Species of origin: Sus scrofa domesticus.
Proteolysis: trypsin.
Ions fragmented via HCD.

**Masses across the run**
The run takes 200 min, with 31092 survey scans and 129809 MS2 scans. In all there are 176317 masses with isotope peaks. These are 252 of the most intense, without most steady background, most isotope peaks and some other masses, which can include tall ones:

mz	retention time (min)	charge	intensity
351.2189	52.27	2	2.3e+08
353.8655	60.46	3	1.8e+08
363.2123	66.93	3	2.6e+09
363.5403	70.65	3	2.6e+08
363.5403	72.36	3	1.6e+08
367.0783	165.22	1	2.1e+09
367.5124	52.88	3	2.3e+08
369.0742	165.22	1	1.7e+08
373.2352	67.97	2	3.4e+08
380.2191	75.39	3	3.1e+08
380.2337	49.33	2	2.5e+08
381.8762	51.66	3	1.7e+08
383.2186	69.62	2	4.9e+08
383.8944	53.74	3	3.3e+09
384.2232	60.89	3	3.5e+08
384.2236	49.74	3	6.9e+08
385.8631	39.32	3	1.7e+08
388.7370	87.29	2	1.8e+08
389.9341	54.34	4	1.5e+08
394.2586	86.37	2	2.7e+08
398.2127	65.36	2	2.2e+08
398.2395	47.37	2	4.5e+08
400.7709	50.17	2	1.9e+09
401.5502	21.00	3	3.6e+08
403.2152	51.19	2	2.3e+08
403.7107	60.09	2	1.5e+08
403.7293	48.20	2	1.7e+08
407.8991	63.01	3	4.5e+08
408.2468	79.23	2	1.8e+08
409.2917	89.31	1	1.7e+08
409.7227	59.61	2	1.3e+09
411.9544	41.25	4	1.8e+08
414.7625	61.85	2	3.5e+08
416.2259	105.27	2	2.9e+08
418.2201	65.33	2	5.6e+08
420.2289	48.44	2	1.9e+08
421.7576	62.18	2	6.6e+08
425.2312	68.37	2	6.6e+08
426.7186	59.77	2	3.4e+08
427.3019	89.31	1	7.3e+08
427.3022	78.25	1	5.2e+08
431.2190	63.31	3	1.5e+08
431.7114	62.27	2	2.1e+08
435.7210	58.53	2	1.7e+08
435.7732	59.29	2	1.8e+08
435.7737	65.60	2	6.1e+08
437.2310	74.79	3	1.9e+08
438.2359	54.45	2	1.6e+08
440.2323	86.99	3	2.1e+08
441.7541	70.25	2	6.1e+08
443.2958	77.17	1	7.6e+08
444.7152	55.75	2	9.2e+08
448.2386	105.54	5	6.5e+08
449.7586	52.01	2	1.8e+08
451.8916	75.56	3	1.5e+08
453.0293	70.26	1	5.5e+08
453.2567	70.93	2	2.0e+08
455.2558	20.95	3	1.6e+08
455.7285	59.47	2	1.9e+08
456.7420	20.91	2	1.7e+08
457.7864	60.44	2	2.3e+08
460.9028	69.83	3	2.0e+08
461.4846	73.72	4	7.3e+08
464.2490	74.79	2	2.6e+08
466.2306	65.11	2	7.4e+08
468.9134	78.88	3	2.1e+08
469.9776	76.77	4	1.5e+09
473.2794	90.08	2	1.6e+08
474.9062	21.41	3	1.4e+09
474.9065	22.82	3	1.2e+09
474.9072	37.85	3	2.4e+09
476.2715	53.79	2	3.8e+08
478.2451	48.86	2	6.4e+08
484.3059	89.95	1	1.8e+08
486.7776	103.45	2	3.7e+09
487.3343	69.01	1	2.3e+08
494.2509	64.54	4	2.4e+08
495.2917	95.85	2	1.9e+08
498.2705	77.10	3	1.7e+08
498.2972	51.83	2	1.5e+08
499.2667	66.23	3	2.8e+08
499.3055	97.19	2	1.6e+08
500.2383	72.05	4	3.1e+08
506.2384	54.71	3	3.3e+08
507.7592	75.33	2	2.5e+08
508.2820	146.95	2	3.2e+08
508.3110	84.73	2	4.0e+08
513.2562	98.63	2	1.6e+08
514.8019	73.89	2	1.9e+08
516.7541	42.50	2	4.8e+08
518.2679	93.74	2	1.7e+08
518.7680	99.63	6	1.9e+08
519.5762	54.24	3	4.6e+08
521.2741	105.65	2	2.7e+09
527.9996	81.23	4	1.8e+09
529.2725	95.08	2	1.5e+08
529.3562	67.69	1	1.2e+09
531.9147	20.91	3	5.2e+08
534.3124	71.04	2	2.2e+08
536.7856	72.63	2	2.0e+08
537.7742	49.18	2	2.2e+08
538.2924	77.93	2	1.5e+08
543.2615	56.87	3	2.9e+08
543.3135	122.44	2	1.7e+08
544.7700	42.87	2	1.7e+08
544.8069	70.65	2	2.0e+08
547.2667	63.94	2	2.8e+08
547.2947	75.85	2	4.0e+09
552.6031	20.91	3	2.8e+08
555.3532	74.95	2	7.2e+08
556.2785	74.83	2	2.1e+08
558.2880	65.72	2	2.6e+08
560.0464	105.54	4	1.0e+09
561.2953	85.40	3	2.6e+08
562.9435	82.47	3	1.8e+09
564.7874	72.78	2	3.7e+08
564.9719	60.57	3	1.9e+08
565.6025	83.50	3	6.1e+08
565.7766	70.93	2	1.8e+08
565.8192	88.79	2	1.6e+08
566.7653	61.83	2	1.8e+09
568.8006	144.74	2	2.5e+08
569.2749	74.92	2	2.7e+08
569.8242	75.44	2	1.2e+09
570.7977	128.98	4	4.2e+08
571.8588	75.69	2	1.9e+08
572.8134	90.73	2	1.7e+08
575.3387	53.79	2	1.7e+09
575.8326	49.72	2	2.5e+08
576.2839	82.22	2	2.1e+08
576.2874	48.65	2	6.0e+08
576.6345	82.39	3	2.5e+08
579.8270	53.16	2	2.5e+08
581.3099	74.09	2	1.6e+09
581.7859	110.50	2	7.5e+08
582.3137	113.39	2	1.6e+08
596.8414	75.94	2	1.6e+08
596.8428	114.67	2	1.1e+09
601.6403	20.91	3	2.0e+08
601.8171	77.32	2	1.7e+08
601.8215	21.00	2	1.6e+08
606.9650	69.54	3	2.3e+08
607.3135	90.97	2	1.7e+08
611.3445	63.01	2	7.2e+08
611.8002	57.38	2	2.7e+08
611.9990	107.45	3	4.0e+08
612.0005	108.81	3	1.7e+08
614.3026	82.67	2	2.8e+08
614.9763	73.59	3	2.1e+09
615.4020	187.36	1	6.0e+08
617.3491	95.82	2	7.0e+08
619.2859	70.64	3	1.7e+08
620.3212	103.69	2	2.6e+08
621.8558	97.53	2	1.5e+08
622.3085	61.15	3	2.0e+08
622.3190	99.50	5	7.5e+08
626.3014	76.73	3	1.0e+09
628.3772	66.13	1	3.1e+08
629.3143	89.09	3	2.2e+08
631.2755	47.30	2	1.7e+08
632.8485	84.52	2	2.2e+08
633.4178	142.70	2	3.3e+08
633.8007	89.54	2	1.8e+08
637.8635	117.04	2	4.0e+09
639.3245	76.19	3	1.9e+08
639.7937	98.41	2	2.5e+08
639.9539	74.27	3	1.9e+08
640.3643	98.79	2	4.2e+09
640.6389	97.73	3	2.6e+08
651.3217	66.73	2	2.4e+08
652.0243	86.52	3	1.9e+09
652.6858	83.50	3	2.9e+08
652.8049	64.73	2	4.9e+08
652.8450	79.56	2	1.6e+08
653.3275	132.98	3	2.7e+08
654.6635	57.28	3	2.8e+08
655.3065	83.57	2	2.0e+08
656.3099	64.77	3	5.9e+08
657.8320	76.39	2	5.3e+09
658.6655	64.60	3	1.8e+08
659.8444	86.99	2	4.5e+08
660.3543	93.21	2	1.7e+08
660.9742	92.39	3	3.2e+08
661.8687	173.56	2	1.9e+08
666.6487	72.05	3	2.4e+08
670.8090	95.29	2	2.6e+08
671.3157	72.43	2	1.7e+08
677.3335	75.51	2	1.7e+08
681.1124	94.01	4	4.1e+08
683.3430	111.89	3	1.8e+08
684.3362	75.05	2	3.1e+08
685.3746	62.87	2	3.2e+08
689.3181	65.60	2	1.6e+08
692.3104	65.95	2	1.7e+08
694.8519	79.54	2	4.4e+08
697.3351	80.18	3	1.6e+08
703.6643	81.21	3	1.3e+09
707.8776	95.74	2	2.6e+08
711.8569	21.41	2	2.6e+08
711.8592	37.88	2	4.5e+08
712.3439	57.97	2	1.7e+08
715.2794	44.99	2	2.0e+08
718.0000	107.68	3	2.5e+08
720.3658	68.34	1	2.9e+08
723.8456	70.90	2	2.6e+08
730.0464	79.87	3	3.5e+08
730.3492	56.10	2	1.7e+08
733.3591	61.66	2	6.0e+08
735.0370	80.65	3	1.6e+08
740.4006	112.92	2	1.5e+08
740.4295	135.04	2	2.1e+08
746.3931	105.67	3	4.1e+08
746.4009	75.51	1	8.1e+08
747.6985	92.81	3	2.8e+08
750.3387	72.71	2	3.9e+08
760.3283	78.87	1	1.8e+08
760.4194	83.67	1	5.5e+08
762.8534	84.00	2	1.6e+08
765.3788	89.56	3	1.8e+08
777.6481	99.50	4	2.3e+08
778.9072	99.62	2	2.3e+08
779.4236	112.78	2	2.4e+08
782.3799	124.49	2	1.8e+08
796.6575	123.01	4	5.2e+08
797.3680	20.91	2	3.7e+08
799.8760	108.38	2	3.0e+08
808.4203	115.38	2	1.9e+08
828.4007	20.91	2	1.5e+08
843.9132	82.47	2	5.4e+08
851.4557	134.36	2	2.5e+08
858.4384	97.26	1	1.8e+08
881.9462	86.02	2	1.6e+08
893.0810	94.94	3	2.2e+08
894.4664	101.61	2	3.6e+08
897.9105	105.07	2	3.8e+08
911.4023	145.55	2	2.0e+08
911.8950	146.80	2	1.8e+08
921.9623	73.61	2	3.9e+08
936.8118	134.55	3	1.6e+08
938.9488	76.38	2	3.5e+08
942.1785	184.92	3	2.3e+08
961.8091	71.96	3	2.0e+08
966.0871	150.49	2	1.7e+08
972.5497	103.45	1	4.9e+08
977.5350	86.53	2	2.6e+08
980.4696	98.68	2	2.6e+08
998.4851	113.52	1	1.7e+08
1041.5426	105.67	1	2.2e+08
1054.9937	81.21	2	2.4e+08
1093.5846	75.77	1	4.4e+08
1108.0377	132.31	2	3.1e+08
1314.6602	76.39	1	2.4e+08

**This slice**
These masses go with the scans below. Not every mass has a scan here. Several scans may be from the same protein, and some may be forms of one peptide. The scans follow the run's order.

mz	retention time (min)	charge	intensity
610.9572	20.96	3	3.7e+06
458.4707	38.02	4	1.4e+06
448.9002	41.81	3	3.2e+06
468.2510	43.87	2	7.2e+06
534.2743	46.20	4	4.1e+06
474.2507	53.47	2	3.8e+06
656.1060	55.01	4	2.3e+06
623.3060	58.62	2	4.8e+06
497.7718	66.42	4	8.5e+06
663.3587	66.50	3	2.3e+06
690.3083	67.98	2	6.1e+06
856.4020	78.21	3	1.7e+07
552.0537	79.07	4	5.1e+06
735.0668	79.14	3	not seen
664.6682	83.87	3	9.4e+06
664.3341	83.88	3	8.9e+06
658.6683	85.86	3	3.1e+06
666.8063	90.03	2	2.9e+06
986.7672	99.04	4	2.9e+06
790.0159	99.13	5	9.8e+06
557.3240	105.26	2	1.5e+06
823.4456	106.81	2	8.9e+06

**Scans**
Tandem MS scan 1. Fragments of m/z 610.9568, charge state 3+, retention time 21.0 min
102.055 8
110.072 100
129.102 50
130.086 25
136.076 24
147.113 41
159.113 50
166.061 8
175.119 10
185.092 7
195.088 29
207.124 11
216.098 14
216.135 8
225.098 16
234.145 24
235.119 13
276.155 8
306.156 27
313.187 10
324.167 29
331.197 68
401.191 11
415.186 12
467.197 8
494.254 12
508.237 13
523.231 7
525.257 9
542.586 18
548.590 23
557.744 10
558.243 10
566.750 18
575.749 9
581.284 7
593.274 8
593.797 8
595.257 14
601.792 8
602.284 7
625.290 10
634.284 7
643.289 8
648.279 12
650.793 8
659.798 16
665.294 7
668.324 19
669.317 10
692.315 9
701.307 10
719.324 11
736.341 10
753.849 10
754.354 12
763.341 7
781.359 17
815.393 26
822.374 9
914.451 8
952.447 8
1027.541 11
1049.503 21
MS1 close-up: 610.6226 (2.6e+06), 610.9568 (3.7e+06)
Peptide: SVHSQNQPHFSSYPSK selected as M+1
How sure: secure
Labelled peaks:
- 147.11: y1+
- 234.15: y2+
- 331.20: y3+
- 494.25: y4+
- 668.32: y6+
- 815.39: y7+
- 952.45: y8+
- 1049.50: y9+
- 525.26: y9++
- 753.85: y13++
- 822.37: y14++
- 548.59: y14+++
- 324.17: b3+
- 781.36: b7+
- 508.24: b9++
- 625.29: b11++
- 129.10: y1-H2O+
- 130.09: y1-NH3+
- 216.14: y2-H2O+
- 313.19: y3-H2O+
- 306.16: b3-H2O+
- 763.34: b7-H2O+
- 659.80: b12-H2O++
- 159.11: a2+
- 185.09: int. PS
- 207.12: int. PH-CO
- 216.10: int. SQ
- 225.10: int. HS
- 235.12: int. PH
- 467.20: int. HSQN
- 110.07: imm. H
- 136.08: imm. Y
- 754.35: y13++ isotope

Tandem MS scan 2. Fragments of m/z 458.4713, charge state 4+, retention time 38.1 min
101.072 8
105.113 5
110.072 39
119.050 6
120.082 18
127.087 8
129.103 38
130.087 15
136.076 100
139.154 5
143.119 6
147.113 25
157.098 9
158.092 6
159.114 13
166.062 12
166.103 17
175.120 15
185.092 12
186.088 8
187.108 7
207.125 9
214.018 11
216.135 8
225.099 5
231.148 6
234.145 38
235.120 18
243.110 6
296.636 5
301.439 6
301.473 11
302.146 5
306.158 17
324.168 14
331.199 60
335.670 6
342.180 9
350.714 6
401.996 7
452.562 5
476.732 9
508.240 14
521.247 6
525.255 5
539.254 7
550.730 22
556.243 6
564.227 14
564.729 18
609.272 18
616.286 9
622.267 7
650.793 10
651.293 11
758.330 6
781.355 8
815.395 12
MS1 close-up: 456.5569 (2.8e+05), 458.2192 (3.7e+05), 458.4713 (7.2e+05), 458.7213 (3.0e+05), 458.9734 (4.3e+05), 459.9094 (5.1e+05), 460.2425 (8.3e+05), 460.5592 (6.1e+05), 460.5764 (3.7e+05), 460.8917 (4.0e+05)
Peptide: SVHSQNQPHFSSYPSK selected as M+1
How sure: secure
Labelled peaks:
- 147.11: y1+
- 234.15: y2+
- 331.20: y3+
- 166.10: y3++
- 815.40: y7+
- 476.73: y8++
- 525.26: y9++
- 187.11: b2+
- 324.17: b3+
- 539.25: b5+
- 781.36: b7+
- 508.24: b9++
- 129.10: y1-H2O+
- 130.09: y1-NH3+
- 216.14: y2-H2O+
- 157.10: y3-H2O++
- 651.29: y6-NH3+
- 306.16: b3-H2O+
- 521.25: b5-H2O+
- 616.29: b11-H2O++
- 159.11: a2+
- 185.09: int. PS
- 207.13: int. PH-CO
- 225.10: int. HS
- 235.12: int. PH
- 243.11: int. QN
- 101.07: imm. Q
- 110.07: imm. H
- 120.08: imm. F
- 136.08: imm. Y

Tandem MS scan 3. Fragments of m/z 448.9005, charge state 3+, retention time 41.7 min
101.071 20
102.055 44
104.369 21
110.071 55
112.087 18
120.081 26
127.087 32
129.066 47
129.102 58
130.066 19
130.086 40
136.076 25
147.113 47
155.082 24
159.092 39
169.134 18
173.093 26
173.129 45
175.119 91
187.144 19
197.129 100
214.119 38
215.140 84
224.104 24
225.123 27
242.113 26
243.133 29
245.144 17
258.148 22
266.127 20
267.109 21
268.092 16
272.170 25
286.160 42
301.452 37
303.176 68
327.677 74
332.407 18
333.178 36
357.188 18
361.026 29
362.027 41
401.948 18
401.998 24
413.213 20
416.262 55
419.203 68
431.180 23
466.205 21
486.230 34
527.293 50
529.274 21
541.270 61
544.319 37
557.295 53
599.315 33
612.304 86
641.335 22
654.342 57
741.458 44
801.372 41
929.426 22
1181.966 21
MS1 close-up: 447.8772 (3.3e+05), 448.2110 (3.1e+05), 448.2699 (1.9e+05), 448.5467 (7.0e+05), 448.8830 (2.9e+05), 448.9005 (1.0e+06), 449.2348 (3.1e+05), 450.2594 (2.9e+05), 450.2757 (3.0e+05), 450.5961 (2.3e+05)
Peptide: AERELSDQIQR
How sure: secure
Labelled peaks:
- 175.12: y1+
- 303.18: y2+
- 416.26: y3+
- 544.32: y4+
- 357.19: b3+
- 486.23: b4+
- 599.32: b5+
- 801.37: b7+
- 929.43: b8+
- 527.29: y4-NH3+
- 641.34: y5-H2O+
- 173.09: a2+
- 101.07: imm. Q
- 102.06: imm. E
- 112.09: imm. R-NH3

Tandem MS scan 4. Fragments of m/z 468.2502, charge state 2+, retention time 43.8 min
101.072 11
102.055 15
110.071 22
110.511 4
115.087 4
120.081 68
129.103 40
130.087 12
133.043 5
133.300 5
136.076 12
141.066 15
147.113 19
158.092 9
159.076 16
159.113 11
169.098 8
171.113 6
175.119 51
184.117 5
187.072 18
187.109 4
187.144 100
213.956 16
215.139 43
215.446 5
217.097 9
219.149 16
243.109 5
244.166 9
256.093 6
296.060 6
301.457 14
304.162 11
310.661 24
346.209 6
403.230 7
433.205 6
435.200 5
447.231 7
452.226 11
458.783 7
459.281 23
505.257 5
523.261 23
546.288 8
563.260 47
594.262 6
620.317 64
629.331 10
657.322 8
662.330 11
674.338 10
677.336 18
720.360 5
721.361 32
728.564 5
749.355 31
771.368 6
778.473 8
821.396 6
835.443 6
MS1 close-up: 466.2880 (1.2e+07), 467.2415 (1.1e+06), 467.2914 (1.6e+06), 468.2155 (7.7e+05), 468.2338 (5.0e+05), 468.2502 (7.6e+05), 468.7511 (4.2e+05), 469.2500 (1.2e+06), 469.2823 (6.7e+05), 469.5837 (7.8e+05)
Peptide: TITPAYNR
How sure: secure
Labelled peaks:
- 175.12: y1+
- 452.23: y3+
- 523.26: y4+
- 620.32: y5+
- 310.66: y5++
- 721.36: y6+
- 215.14: b2+
- 158.09: y1-NH3+
- 435.20: y3-NH3+
- 629.33: b6-H2O+
- 187.14: a2+
- 433.21: int. TPAY
- 136.08: imm. Y

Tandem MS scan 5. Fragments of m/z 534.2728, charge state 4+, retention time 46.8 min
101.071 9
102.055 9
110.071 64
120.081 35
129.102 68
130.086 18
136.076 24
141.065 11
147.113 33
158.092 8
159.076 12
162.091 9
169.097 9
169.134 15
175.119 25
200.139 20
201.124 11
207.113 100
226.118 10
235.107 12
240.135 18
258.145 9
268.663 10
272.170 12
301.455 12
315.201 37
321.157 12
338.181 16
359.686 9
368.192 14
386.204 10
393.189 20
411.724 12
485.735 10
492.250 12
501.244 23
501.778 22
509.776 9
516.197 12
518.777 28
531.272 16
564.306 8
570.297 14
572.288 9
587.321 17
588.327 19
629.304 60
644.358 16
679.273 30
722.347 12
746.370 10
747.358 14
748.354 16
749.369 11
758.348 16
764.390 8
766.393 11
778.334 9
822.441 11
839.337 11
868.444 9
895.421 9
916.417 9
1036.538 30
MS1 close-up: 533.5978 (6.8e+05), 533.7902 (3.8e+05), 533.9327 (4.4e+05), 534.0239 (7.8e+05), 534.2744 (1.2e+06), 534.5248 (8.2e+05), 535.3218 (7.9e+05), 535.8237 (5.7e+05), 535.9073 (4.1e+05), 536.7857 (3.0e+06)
Peptide: SFENKPSAHVPASHLSEPAK selected as M+1
How sure: probable
Labelled peaks:
- 147.11: y1+
- 315.20: y3+
- 531.27: y5+
- 644.36: y6+
- 868.44: y8+
- 1036.54: y10+
- 518.78: y10++
- 764.39: y15++
- 235.11: b2+
- 129.10: y1-H2O+
- 130.09: y1-NH3+
- 200.14: y2-H2O+
- 201.12: y2-NH3+
- 509.78: y10-H2O++
- 207.11: a2+
- 338.18: int. SHL
- 393.19: int. PSAH
- 492.25: int. PSAHV
- 102.06: imm. E
- 110.07: imm. H
- 120.08: imm. F

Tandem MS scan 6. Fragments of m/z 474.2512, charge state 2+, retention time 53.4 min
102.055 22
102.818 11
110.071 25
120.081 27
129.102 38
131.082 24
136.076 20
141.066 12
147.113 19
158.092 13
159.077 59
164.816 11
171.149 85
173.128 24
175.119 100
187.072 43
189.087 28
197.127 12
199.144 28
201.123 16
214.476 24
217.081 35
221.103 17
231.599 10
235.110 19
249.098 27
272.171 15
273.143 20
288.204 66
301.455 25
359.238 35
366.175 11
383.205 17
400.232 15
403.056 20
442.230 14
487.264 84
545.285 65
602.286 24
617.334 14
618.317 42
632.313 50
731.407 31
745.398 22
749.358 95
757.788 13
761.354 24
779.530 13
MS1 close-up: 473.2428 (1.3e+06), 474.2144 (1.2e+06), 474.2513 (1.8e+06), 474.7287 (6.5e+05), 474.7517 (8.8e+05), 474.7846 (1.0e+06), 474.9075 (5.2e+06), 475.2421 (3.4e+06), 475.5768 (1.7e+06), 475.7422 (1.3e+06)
Peptide: VVFDSPQR
How sure: secure
Labelled peaks:
- 175.12: y1+
- 400.23: y3+
- 487.26: y4+
- 602.29: y5+
- 749.36: y6+
- 199.14: b2+
- 158.09: y1-NH3+
- 383.21: y3-NH3+
- 366.18: y6-H2O++
- 171.15: a2+
- 120.08: imm. F

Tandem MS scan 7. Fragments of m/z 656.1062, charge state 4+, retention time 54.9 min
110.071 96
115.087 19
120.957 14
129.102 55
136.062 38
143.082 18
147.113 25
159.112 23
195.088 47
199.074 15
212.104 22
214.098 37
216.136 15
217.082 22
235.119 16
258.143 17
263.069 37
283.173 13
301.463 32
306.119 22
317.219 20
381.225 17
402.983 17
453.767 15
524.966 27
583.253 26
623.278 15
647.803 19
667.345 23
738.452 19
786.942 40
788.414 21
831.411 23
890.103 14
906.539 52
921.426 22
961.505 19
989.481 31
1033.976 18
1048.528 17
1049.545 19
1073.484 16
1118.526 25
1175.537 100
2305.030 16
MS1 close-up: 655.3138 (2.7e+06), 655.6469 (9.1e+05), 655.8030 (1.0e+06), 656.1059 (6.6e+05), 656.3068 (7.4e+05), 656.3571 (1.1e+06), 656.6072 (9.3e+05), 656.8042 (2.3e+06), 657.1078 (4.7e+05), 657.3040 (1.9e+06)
Peptide: KDDSHPAGLKPPEGASKPAGAPIVGPK
How sure: uncertain
Labelled peaks:
- 147.11: y1+
- 738.45: y8+
- 906.54: y10+
- 453.77: y10++
- 786.94: y17++
- 524.97: y17+++
- 583.25: b5+
- 195.09: b5+++
- 921.43: b9+
- 1049.55: b10+
- 129.10: y1-H2O+
- 216.14: a2+
- 110.07: imm. H

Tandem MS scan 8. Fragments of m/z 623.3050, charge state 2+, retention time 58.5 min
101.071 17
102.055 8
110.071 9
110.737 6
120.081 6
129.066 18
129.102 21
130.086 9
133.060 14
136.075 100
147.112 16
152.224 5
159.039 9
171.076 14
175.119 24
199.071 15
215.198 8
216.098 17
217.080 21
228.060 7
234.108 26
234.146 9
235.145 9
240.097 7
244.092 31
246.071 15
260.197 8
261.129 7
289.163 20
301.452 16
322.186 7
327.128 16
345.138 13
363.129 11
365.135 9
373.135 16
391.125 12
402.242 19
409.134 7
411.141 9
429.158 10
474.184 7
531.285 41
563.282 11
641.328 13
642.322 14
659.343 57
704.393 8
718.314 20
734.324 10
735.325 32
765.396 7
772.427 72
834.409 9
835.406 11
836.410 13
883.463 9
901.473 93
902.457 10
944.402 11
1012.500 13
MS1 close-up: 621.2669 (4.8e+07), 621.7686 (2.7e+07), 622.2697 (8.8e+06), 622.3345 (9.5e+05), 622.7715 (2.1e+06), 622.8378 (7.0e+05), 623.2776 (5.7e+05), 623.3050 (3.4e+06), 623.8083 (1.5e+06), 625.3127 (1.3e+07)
Peptide: ENTQIEELNR
How sure: secure
Labelled peaks:
- 175.12: y1+
- 289.16: y2+
- 402.24: y3+
- 531.29: y4+
- 901.47: y7+
- 244.09: b2+
- 345.14: b3+
- 642.32: y5-H2O+
- 883.46: y7-H2O+
- 327.13: b3-H2O+
- 102.06: a1+
- 216.10: a2+
- 101.07: imm. Q

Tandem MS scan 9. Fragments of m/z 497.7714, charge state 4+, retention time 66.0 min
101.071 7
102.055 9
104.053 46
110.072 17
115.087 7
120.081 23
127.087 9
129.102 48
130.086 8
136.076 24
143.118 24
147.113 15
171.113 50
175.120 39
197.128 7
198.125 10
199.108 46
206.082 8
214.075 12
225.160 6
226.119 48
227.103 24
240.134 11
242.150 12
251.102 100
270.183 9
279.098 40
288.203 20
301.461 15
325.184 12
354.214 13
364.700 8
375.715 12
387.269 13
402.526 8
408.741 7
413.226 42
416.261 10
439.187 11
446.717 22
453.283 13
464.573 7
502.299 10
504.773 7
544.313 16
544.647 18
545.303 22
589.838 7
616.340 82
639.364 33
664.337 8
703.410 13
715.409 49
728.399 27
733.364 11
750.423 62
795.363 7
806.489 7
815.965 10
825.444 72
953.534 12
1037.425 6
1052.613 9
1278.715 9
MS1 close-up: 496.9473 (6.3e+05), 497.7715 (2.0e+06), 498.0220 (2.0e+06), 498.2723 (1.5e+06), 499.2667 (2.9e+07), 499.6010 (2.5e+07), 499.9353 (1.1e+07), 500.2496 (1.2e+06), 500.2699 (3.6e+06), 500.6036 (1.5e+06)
Peptide: MPEPQKPQVKPPEDIVR
How sure: secure
Labelled peaks:
- 175.12: y1+
- 387.27: y3+
- 502.30: y4+
- 728.40: y6+
- 364.70: y6++
- 825.44: y7+
- 413.23: y7++
- 953.53: y8+
- 1052.61: y9+
- 639.36: y11++
- 703.41: y12++
- 815.97: y14++
- 544.31: y14+++
- 325.18: int. PQV
- 354.21: int. PQK
- 453.28: int. KPQV
- 101.07: imm. Q
- 102.06: imm. E
- 104.05: imm. M
- 544.65: y14+++ isotope

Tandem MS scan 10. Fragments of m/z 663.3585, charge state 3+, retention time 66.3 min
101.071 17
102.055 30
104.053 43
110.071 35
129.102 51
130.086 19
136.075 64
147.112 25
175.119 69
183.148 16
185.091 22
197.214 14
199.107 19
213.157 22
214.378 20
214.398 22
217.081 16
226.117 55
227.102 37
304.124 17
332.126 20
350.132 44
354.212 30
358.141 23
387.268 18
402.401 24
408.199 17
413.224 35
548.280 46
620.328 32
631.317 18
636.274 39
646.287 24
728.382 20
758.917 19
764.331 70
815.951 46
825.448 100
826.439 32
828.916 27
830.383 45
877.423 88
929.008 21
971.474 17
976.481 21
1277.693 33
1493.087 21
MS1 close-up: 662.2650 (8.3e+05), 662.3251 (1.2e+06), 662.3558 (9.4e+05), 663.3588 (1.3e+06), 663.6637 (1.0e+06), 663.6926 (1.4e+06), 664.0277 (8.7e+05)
Same neutral mass as scan 9, at another charge and at about the same time. Recurring here: scan 9's y1+, y3+, y6+, y7+, y7++ and y14++.
Peptide: MPEPQKPQVKPPEDIVR
How sure: probable
Labelled peaks:
- 175.12: y1+
- 387.27: y3+
- 728.38: y6+
- 825.45: y7+
- 413.22: y7++
- 1277.69: y11+
- 815.95: y14++
- 929.01: y16++
- 358.14: b3+
- 758.92: y13-NH3++
- 354.21: int. PQK
- 101.07: imm. Q
- 102.06: imm. E
- 104.05: imm. M

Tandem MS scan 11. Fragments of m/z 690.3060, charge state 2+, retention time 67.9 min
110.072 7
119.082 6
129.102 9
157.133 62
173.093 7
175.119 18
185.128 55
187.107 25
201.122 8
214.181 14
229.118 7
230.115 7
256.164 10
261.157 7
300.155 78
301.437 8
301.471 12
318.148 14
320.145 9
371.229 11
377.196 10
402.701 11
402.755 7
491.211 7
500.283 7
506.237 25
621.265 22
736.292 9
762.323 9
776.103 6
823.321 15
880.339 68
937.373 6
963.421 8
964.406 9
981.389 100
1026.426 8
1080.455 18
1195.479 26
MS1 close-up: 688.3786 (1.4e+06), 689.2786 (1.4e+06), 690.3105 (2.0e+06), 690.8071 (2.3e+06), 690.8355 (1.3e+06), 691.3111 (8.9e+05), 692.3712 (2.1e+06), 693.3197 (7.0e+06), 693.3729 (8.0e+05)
Peptide: ALDVTGSDDEMAR
How sure: secure
Labelled peaks:
- 175.12: y1+
- 377.20: y3+
- 506.24: y4+
- 621.27: y5+
- 736.29: y6+
- 823.32: y7+
- 880.34: y8+
- 981.39: y9+
- 1080.46: y10+
- 1195.48: y11+
- 185.13: b2+
- 300.16: b3+
- 157.13: a2+
- 201.12: int. VT
- 229.12: int. LD

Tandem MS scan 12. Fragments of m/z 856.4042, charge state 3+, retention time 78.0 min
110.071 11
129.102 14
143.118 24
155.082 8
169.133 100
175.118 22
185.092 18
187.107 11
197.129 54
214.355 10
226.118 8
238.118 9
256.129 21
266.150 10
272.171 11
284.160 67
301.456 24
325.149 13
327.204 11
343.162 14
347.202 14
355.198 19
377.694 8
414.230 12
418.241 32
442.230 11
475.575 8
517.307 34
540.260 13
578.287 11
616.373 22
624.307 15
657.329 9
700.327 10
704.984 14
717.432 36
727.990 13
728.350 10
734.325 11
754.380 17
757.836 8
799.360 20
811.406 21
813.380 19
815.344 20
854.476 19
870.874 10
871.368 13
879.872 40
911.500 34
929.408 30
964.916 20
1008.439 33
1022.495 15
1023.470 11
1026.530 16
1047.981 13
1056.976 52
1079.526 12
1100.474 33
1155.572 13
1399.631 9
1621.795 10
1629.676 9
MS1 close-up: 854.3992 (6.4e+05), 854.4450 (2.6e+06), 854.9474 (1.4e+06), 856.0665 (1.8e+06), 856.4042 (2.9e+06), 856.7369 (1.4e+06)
Peptide: AVPVSPSAVEDDEDEDGHTVVATAR selected as M+1
How sure: secure
Labelled peaks:
- 175.12: y1+
- 347.20: y3+
- 418.24: y4+
- 517.31: y5+
- 616.37: y6+
- 717.43: y7+
- 854.48: y8+
- 911.50: y9+
- 1026.53: y10+
- 1155.57: y11+
- 578.29: y11++
- 1399.63: y13+
- 700.33: y13++
- 757.84: y14++
- 1629.68: y15+
- 815.34: y15++
- 879.87: y16++
- 929.41: y17++
- 964.92: y18++
- 1008.44: y19++
- 1056.98: y20++
- 1100.47: y21++
- 799.36: y23+++
- 870.87: y16-H2O++
- 871.37: y16-NH3++
- 1047.98: y20-H2O++
- 143.12: a2+
- 169.13: int. VP-CO
- 185.09: int. SP
- 187.11: int. VS
- 197.13: int. VP
- 238.12: int. PSA-H2O
- 256.13: int. PSA
- 266.15: int. PVS-H2O
- 284.16: int. PVS
- 343.16: int. SPSA
- 355.20: int. PSAV
- 110.07: imm. H

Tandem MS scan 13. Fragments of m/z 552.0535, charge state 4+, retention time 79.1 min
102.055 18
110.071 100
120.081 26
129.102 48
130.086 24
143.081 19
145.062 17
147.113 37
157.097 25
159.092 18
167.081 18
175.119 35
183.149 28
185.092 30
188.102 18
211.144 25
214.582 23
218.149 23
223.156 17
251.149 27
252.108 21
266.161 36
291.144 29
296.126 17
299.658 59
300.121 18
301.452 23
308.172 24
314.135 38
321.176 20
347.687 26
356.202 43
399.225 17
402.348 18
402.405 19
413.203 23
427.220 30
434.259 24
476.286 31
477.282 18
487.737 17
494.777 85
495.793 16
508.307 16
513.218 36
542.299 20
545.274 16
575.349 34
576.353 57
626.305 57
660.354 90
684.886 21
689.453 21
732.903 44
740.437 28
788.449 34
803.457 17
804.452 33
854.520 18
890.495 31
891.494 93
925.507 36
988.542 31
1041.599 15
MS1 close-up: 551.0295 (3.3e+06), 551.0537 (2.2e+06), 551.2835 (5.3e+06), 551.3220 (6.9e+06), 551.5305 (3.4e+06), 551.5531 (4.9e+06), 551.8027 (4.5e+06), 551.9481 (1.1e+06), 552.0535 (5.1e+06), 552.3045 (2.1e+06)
Peptide: FNHNLLPSEIIHKPELSSK selected as M+2
How sure: secure
Labelled peaks:
- 147.11: y1+
- 321.18: y3+
- 434.26: y4+
- 660.35: y6+
- 788.45: y7+
- 925.51: y8+
- 732.90: y13++
- 513.22: b4+
- 626.31: b5+
- 129.10: y1-H2O+
- 130.09: y1-NH3+
- 314.14: int. PSE
- 427.22: int. LPSE
- 102.06: imm. E
- 110.07: imm. H
- 120.08: imm. F

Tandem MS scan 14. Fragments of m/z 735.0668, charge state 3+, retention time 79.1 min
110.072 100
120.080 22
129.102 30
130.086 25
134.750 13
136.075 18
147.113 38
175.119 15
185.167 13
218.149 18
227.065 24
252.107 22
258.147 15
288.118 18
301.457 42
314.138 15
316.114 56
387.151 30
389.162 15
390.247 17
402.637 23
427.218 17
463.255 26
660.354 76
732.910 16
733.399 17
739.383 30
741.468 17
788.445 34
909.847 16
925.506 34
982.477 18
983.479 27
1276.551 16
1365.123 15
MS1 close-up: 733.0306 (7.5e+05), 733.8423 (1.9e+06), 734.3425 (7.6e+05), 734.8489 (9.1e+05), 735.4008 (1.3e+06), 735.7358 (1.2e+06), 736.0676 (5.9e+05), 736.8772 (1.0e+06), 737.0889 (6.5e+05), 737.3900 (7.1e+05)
Peptide: FNHNLLPSEIIHKPELSSK
How sure: probable
Labelled peaks:
- 147.11: y1+
- 660.35: y6+
- 788.45: y7+
- 925.51: y8+
- 463.26: y8++
- 732.91: y13++
- 739.38: b6+
- 129.10: y1-H2O+
- 130.09: y1-NH3+
- 252.11: int. NH
- 427.22: int. LPSE
- 110.07: imm. H
- 120.08: imm. F

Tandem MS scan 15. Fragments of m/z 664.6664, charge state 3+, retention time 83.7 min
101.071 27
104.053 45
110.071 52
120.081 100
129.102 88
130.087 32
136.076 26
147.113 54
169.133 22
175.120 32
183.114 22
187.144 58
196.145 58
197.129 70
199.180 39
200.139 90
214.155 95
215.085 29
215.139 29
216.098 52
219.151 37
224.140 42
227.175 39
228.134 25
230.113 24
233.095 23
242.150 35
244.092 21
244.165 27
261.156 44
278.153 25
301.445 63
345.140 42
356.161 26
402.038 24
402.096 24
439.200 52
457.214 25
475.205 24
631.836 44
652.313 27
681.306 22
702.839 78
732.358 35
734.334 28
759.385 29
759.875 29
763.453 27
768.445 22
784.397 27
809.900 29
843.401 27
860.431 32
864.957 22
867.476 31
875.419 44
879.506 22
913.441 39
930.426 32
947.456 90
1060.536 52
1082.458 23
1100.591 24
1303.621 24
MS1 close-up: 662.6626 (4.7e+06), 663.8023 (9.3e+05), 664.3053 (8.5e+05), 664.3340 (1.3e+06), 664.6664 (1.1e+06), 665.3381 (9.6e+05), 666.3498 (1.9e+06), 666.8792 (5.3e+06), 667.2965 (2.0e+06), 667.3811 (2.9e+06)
Peptide: QLMTLTNELSQARDENK selected as M+1
How sure: secure
Labelled peaks:
- 147.11: y1+
- 261.16: y2+
- 732.36: y6+
- 860.43: y7+
- 947.46: y8+
- 1060.54: y9+
- 1303.62: y11+
- 652.31: y11++
- 702.84: y12++
- 759.39: y13++
- 809.90: y14++
- 875.42: y15++
- 242.15: b2+
- 129.10: y1-H2O+
- 130.09: y1-NH3+
- 843.40: y7-NH3+
- 930.43: y8-NH3+
- 224.14: b2-H2O+
- 356.16: b3-NH3+
- 457.21: b4-NH3+
- 784.40: b7-H2O+
- 913.44: b8-H2O+
- 101.07: a1+
- 214.16: a2+
- 345.14: int. TNE
- 104.05: imm. M

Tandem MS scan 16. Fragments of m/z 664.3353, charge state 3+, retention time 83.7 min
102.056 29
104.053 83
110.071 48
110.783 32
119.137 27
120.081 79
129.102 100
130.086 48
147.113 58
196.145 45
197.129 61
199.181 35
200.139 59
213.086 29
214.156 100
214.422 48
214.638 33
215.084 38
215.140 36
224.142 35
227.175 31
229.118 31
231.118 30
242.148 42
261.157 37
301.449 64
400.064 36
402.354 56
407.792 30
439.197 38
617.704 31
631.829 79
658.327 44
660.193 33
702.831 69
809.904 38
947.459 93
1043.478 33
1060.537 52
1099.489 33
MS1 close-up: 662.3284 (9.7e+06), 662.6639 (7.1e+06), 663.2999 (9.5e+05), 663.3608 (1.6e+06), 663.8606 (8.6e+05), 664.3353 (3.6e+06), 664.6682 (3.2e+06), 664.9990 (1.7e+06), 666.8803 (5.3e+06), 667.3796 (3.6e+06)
Peptide: QLMTLTNELSQARDENK
How sure: probable
Labelled peaks:
- 147.11: y1+
- 261.16: y2+
- 947.46: y8+
- 1060.54: y9+
- 702.83: y12++
- 809.90: y14++
- 242.15: b2+
- 129.10: y1-H2O+
- 130.09: y1-NH3+
- 224.14: b2-H2O+
- 214.16: a2+
- 658.33: precursor-H2O+++
- 102.06: imm. E
- 104.05: imm. M

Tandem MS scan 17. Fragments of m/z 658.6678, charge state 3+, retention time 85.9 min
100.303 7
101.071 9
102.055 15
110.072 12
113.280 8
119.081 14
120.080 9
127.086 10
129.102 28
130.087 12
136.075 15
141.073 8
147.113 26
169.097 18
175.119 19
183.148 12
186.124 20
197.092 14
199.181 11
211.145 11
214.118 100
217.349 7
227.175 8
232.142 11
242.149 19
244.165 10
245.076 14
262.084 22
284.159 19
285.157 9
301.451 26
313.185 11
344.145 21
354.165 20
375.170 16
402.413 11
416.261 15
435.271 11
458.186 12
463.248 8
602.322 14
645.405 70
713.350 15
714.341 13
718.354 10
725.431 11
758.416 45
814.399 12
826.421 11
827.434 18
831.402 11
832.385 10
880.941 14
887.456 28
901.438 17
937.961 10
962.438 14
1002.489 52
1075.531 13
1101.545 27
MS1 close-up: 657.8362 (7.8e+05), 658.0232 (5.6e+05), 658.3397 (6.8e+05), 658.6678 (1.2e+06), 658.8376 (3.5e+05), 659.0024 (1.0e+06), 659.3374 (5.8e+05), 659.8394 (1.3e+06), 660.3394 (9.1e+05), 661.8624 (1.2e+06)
Peptide: VNVTREDSPSEDPIFLR
How sure: secure
Labelled peaks:
- 175.12: y1+
- 435.27: y3+
- 645.41: y5+
- 831.40: y14++
- 880.94: y15++
- 937.96: y16++
- 214.12: b2+
- 313.19: b3+
- 814.40: b7+
- 901.44: b8+
- 197.09: b2-NH3+
- 186.12: a2+
- 102.06: imm. E
- 120.08: imm. F

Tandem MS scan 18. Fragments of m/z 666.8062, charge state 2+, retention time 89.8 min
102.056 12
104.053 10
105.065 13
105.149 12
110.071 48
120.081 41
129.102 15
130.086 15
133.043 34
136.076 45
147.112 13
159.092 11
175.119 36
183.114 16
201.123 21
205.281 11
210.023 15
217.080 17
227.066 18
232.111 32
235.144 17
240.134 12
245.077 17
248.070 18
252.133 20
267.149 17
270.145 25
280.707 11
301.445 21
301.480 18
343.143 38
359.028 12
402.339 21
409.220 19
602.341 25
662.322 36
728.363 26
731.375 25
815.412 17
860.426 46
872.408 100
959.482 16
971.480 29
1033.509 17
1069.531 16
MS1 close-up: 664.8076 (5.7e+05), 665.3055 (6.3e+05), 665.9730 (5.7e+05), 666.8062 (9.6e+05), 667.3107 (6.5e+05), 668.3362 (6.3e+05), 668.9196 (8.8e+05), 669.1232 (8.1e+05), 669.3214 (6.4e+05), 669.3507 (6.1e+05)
Peptide: EDEVEEWQLR
How sure: secure
Labelled peaks:
- 175.12: y1+
- 602.34: y4+
- 860.43: y6+
- 245.08: b2+
- 227.07: b2-H2O+
- 102.06: a1+
- 217.08: a2+
- 159.09: imm. W

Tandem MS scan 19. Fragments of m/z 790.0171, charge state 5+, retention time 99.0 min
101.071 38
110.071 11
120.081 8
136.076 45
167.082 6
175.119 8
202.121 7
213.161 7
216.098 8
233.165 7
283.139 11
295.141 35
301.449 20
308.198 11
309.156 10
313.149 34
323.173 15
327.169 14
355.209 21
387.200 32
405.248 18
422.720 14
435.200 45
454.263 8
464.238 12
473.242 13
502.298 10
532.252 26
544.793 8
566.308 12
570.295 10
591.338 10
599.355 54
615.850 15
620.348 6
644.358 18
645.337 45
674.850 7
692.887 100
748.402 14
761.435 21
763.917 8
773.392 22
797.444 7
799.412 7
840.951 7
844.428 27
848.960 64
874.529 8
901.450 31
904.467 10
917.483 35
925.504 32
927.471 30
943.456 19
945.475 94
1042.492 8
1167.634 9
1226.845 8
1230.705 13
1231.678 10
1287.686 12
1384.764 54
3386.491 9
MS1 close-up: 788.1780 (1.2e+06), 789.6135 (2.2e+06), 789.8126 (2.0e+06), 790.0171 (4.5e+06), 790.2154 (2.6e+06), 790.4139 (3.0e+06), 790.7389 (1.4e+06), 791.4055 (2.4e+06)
Peptide: RYDPLQATPPPPPLPTQYSQPSQPGPSTALGLHVHAK selected as M+2
How sure: probable
Labelled peaks:
- 355.21: y3+
- 591.34: y5+
- 761.44: y7+
- 874.53: y8+
- 1230.71: y12+
- 615.85: y12++
- 644.36: y13++
- 1384.76: y14+
- 692.89: y14++
- 848.96: y17++
- 566.31: y17+++
- 435.20: b3+
- 532.25: b4+
- 645.34: b5+
- 323.17: b5++
- 773.39: b6+
- 387.20: b6++
- 844.43: b7+
- 422.72: b7++
- 945.48: b8+
- 473.24: b8++
- 570.30: b10++
- 748.40: y15-NH3++
- 904.47: y18-NH3++
- 927.47: b8-H2O+
- 464.24: b8-H2O++
- 763.92: b14-NH3++
- 917.48: a8+
- 216.10: int. SQ
- 283.14: int. QPG
- 295.14: int. SQP-H2O
- 308.20: int. PPL
- 313.15: int. SQP
- 405.25: int. PPPL
- 502.30: int. PPPPL
- 599.36: int. PPPPPL
- 101.07: imm. Q
- 110.07: imm. H
- 136.08: imm. Y

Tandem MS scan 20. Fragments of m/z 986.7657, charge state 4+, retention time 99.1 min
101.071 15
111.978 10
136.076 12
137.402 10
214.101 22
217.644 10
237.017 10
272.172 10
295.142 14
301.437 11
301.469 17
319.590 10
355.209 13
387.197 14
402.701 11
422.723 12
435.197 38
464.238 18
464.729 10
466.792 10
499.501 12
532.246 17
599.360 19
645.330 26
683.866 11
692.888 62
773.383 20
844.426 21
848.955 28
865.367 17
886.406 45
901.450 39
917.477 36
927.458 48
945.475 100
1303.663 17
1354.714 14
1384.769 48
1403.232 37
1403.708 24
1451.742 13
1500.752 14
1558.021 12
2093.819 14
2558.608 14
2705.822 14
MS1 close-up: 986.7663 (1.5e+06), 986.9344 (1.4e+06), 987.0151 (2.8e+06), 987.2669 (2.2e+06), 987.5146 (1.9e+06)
Peptide: RYDPLQATPPPPPLPTQYSQPSQPGPSTALGLHVHAK
How sure: probable
Labelled peaks:
- 355.21: y3+
- 1384.77: y14+
- 692.89: y14++
- 848.96: y17++
- 1354.71: y26++
- 1403.23: y27++
- 1451.74: y28++
- 435.20: b3+
- 532.25: b4+
- 645.33: b5+
- 773.38: b6+
- 387.20: b6++
- 844.43: b7+
- 422.72: b7++
- 945.48: b8+
- 927.46: b8-H2O+
- 464.24: b8-H2O++
- 464.73: b8-NH3++
- 917.48: a8+
- 101.07: imm. Q
- 136.08: imm. Y

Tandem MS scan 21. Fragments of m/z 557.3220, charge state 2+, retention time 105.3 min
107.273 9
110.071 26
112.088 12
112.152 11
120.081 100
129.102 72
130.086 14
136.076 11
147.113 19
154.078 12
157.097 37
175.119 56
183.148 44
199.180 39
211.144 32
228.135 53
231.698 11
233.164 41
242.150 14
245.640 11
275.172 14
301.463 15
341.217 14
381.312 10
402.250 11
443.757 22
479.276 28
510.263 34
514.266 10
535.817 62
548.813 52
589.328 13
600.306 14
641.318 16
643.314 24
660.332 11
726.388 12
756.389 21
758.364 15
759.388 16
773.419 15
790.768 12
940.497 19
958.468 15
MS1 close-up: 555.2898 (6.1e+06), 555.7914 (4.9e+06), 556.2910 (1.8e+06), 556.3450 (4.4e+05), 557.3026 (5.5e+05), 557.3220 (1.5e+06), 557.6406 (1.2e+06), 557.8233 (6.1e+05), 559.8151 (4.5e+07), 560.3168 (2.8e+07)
Peptide: [+43.0058]-IALLEEARR
How sure: probable
Labelled peaks:
- 175.12: y1+
- 402.25: y3+
- 660.33: y5+
- 773.42: y6+
- 443.76: y7++
- 479.28: y8++
- 157.10: b1+
- 228.14: b2+
- 341.22: b3+
- 514.27: y4-NH3+
- 643.31: y5-NH3+
- 756.39: y6-NH3+
- 129.10: a1+
- 548.81: precursor-NH3++
- 112.09: imm. R-NH3

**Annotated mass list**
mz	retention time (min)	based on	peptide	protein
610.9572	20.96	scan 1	SVHSQNQPHFSSYPSK selected as M+1	TJP1
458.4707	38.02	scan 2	SVHSQNQPHFSSYPSK selected as M+1	TJP1
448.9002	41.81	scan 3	AERELSDQIQR	EZR
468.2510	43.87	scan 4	TITPAYNR	TJP1
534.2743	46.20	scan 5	SFENKPSAHVPASHLSEPAK selected as M+1	TJP1
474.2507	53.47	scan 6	VVFDSPQR	APEH
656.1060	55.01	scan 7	KDDSHPAGLKPPEGASKPAGAPIVGPK (uncertain)	TJP1, if the peptide is right
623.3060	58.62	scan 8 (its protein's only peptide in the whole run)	ENTQIEELNR	FYCO1 (rests on one peptide)
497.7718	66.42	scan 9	MPEPQKPQVKPPEDIVR	TJP1
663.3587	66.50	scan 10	MPEPQKPQVKPPEDIVR	TJP1
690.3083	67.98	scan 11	ALDVTGSDDEMAR	APEH
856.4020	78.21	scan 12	AVPVSPSAVEDDEDEDGHTVVATAR selected as M+1	TJP1
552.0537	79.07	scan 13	FNHNLLPSEIIHKPELSSK selected as M+2	TJP1
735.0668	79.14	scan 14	FNHNLLPSEIIHKPELSSK	TJP1
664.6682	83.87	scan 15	QLMTLTNELSQARDENK selected as M+1	EZR
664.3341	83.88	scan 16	QLMTLTNELSQARDENK	EZR
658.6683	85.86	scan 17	VNVTREDSPSEDPIFLR	PRKG1
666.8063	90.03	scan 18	EDEVEEWQLR	EZR
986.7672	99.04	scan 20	RYDPLQATPPPPPLPTQYSQPSQPGPSTALGLHVHAK	TJP1
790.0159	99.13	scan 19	RYDPLQATPPPPPLPTQYSQPSQPGPSTALGLHVHAK selected as M+2	TJP1
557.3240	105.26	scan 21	[+43.0058]-IALLEEARR	EZR
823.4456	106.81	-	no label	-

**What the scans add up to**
- Scans 1, 2, 4, 5, 9, 10, 12, 13, 14, 19 and 20: 7 peptides of Zona occludens protein 1 (TJP1, A0A8D0VFE9). These scans cover residues 1418-1434, 1458-1493, 1510-1546, 1613-1620, 1642-1660 and 1707-1731 of its 1862 residues. Scan 7 may belong here too.
- Scans 3, 15, 16, 18 and 21: 4 peptides of Ezrin (EZR, A0A4X1VVJ4). These scans cover residues 361-371, 428-436, 439-448 and 529-545 of its 585 residues.
- Scans 6 and 11: 2 peptides of Acylamino-acid-releasing enzyme (APEH, P19205). These scans cover residues 181-193 and 376-383 of its 732 residues.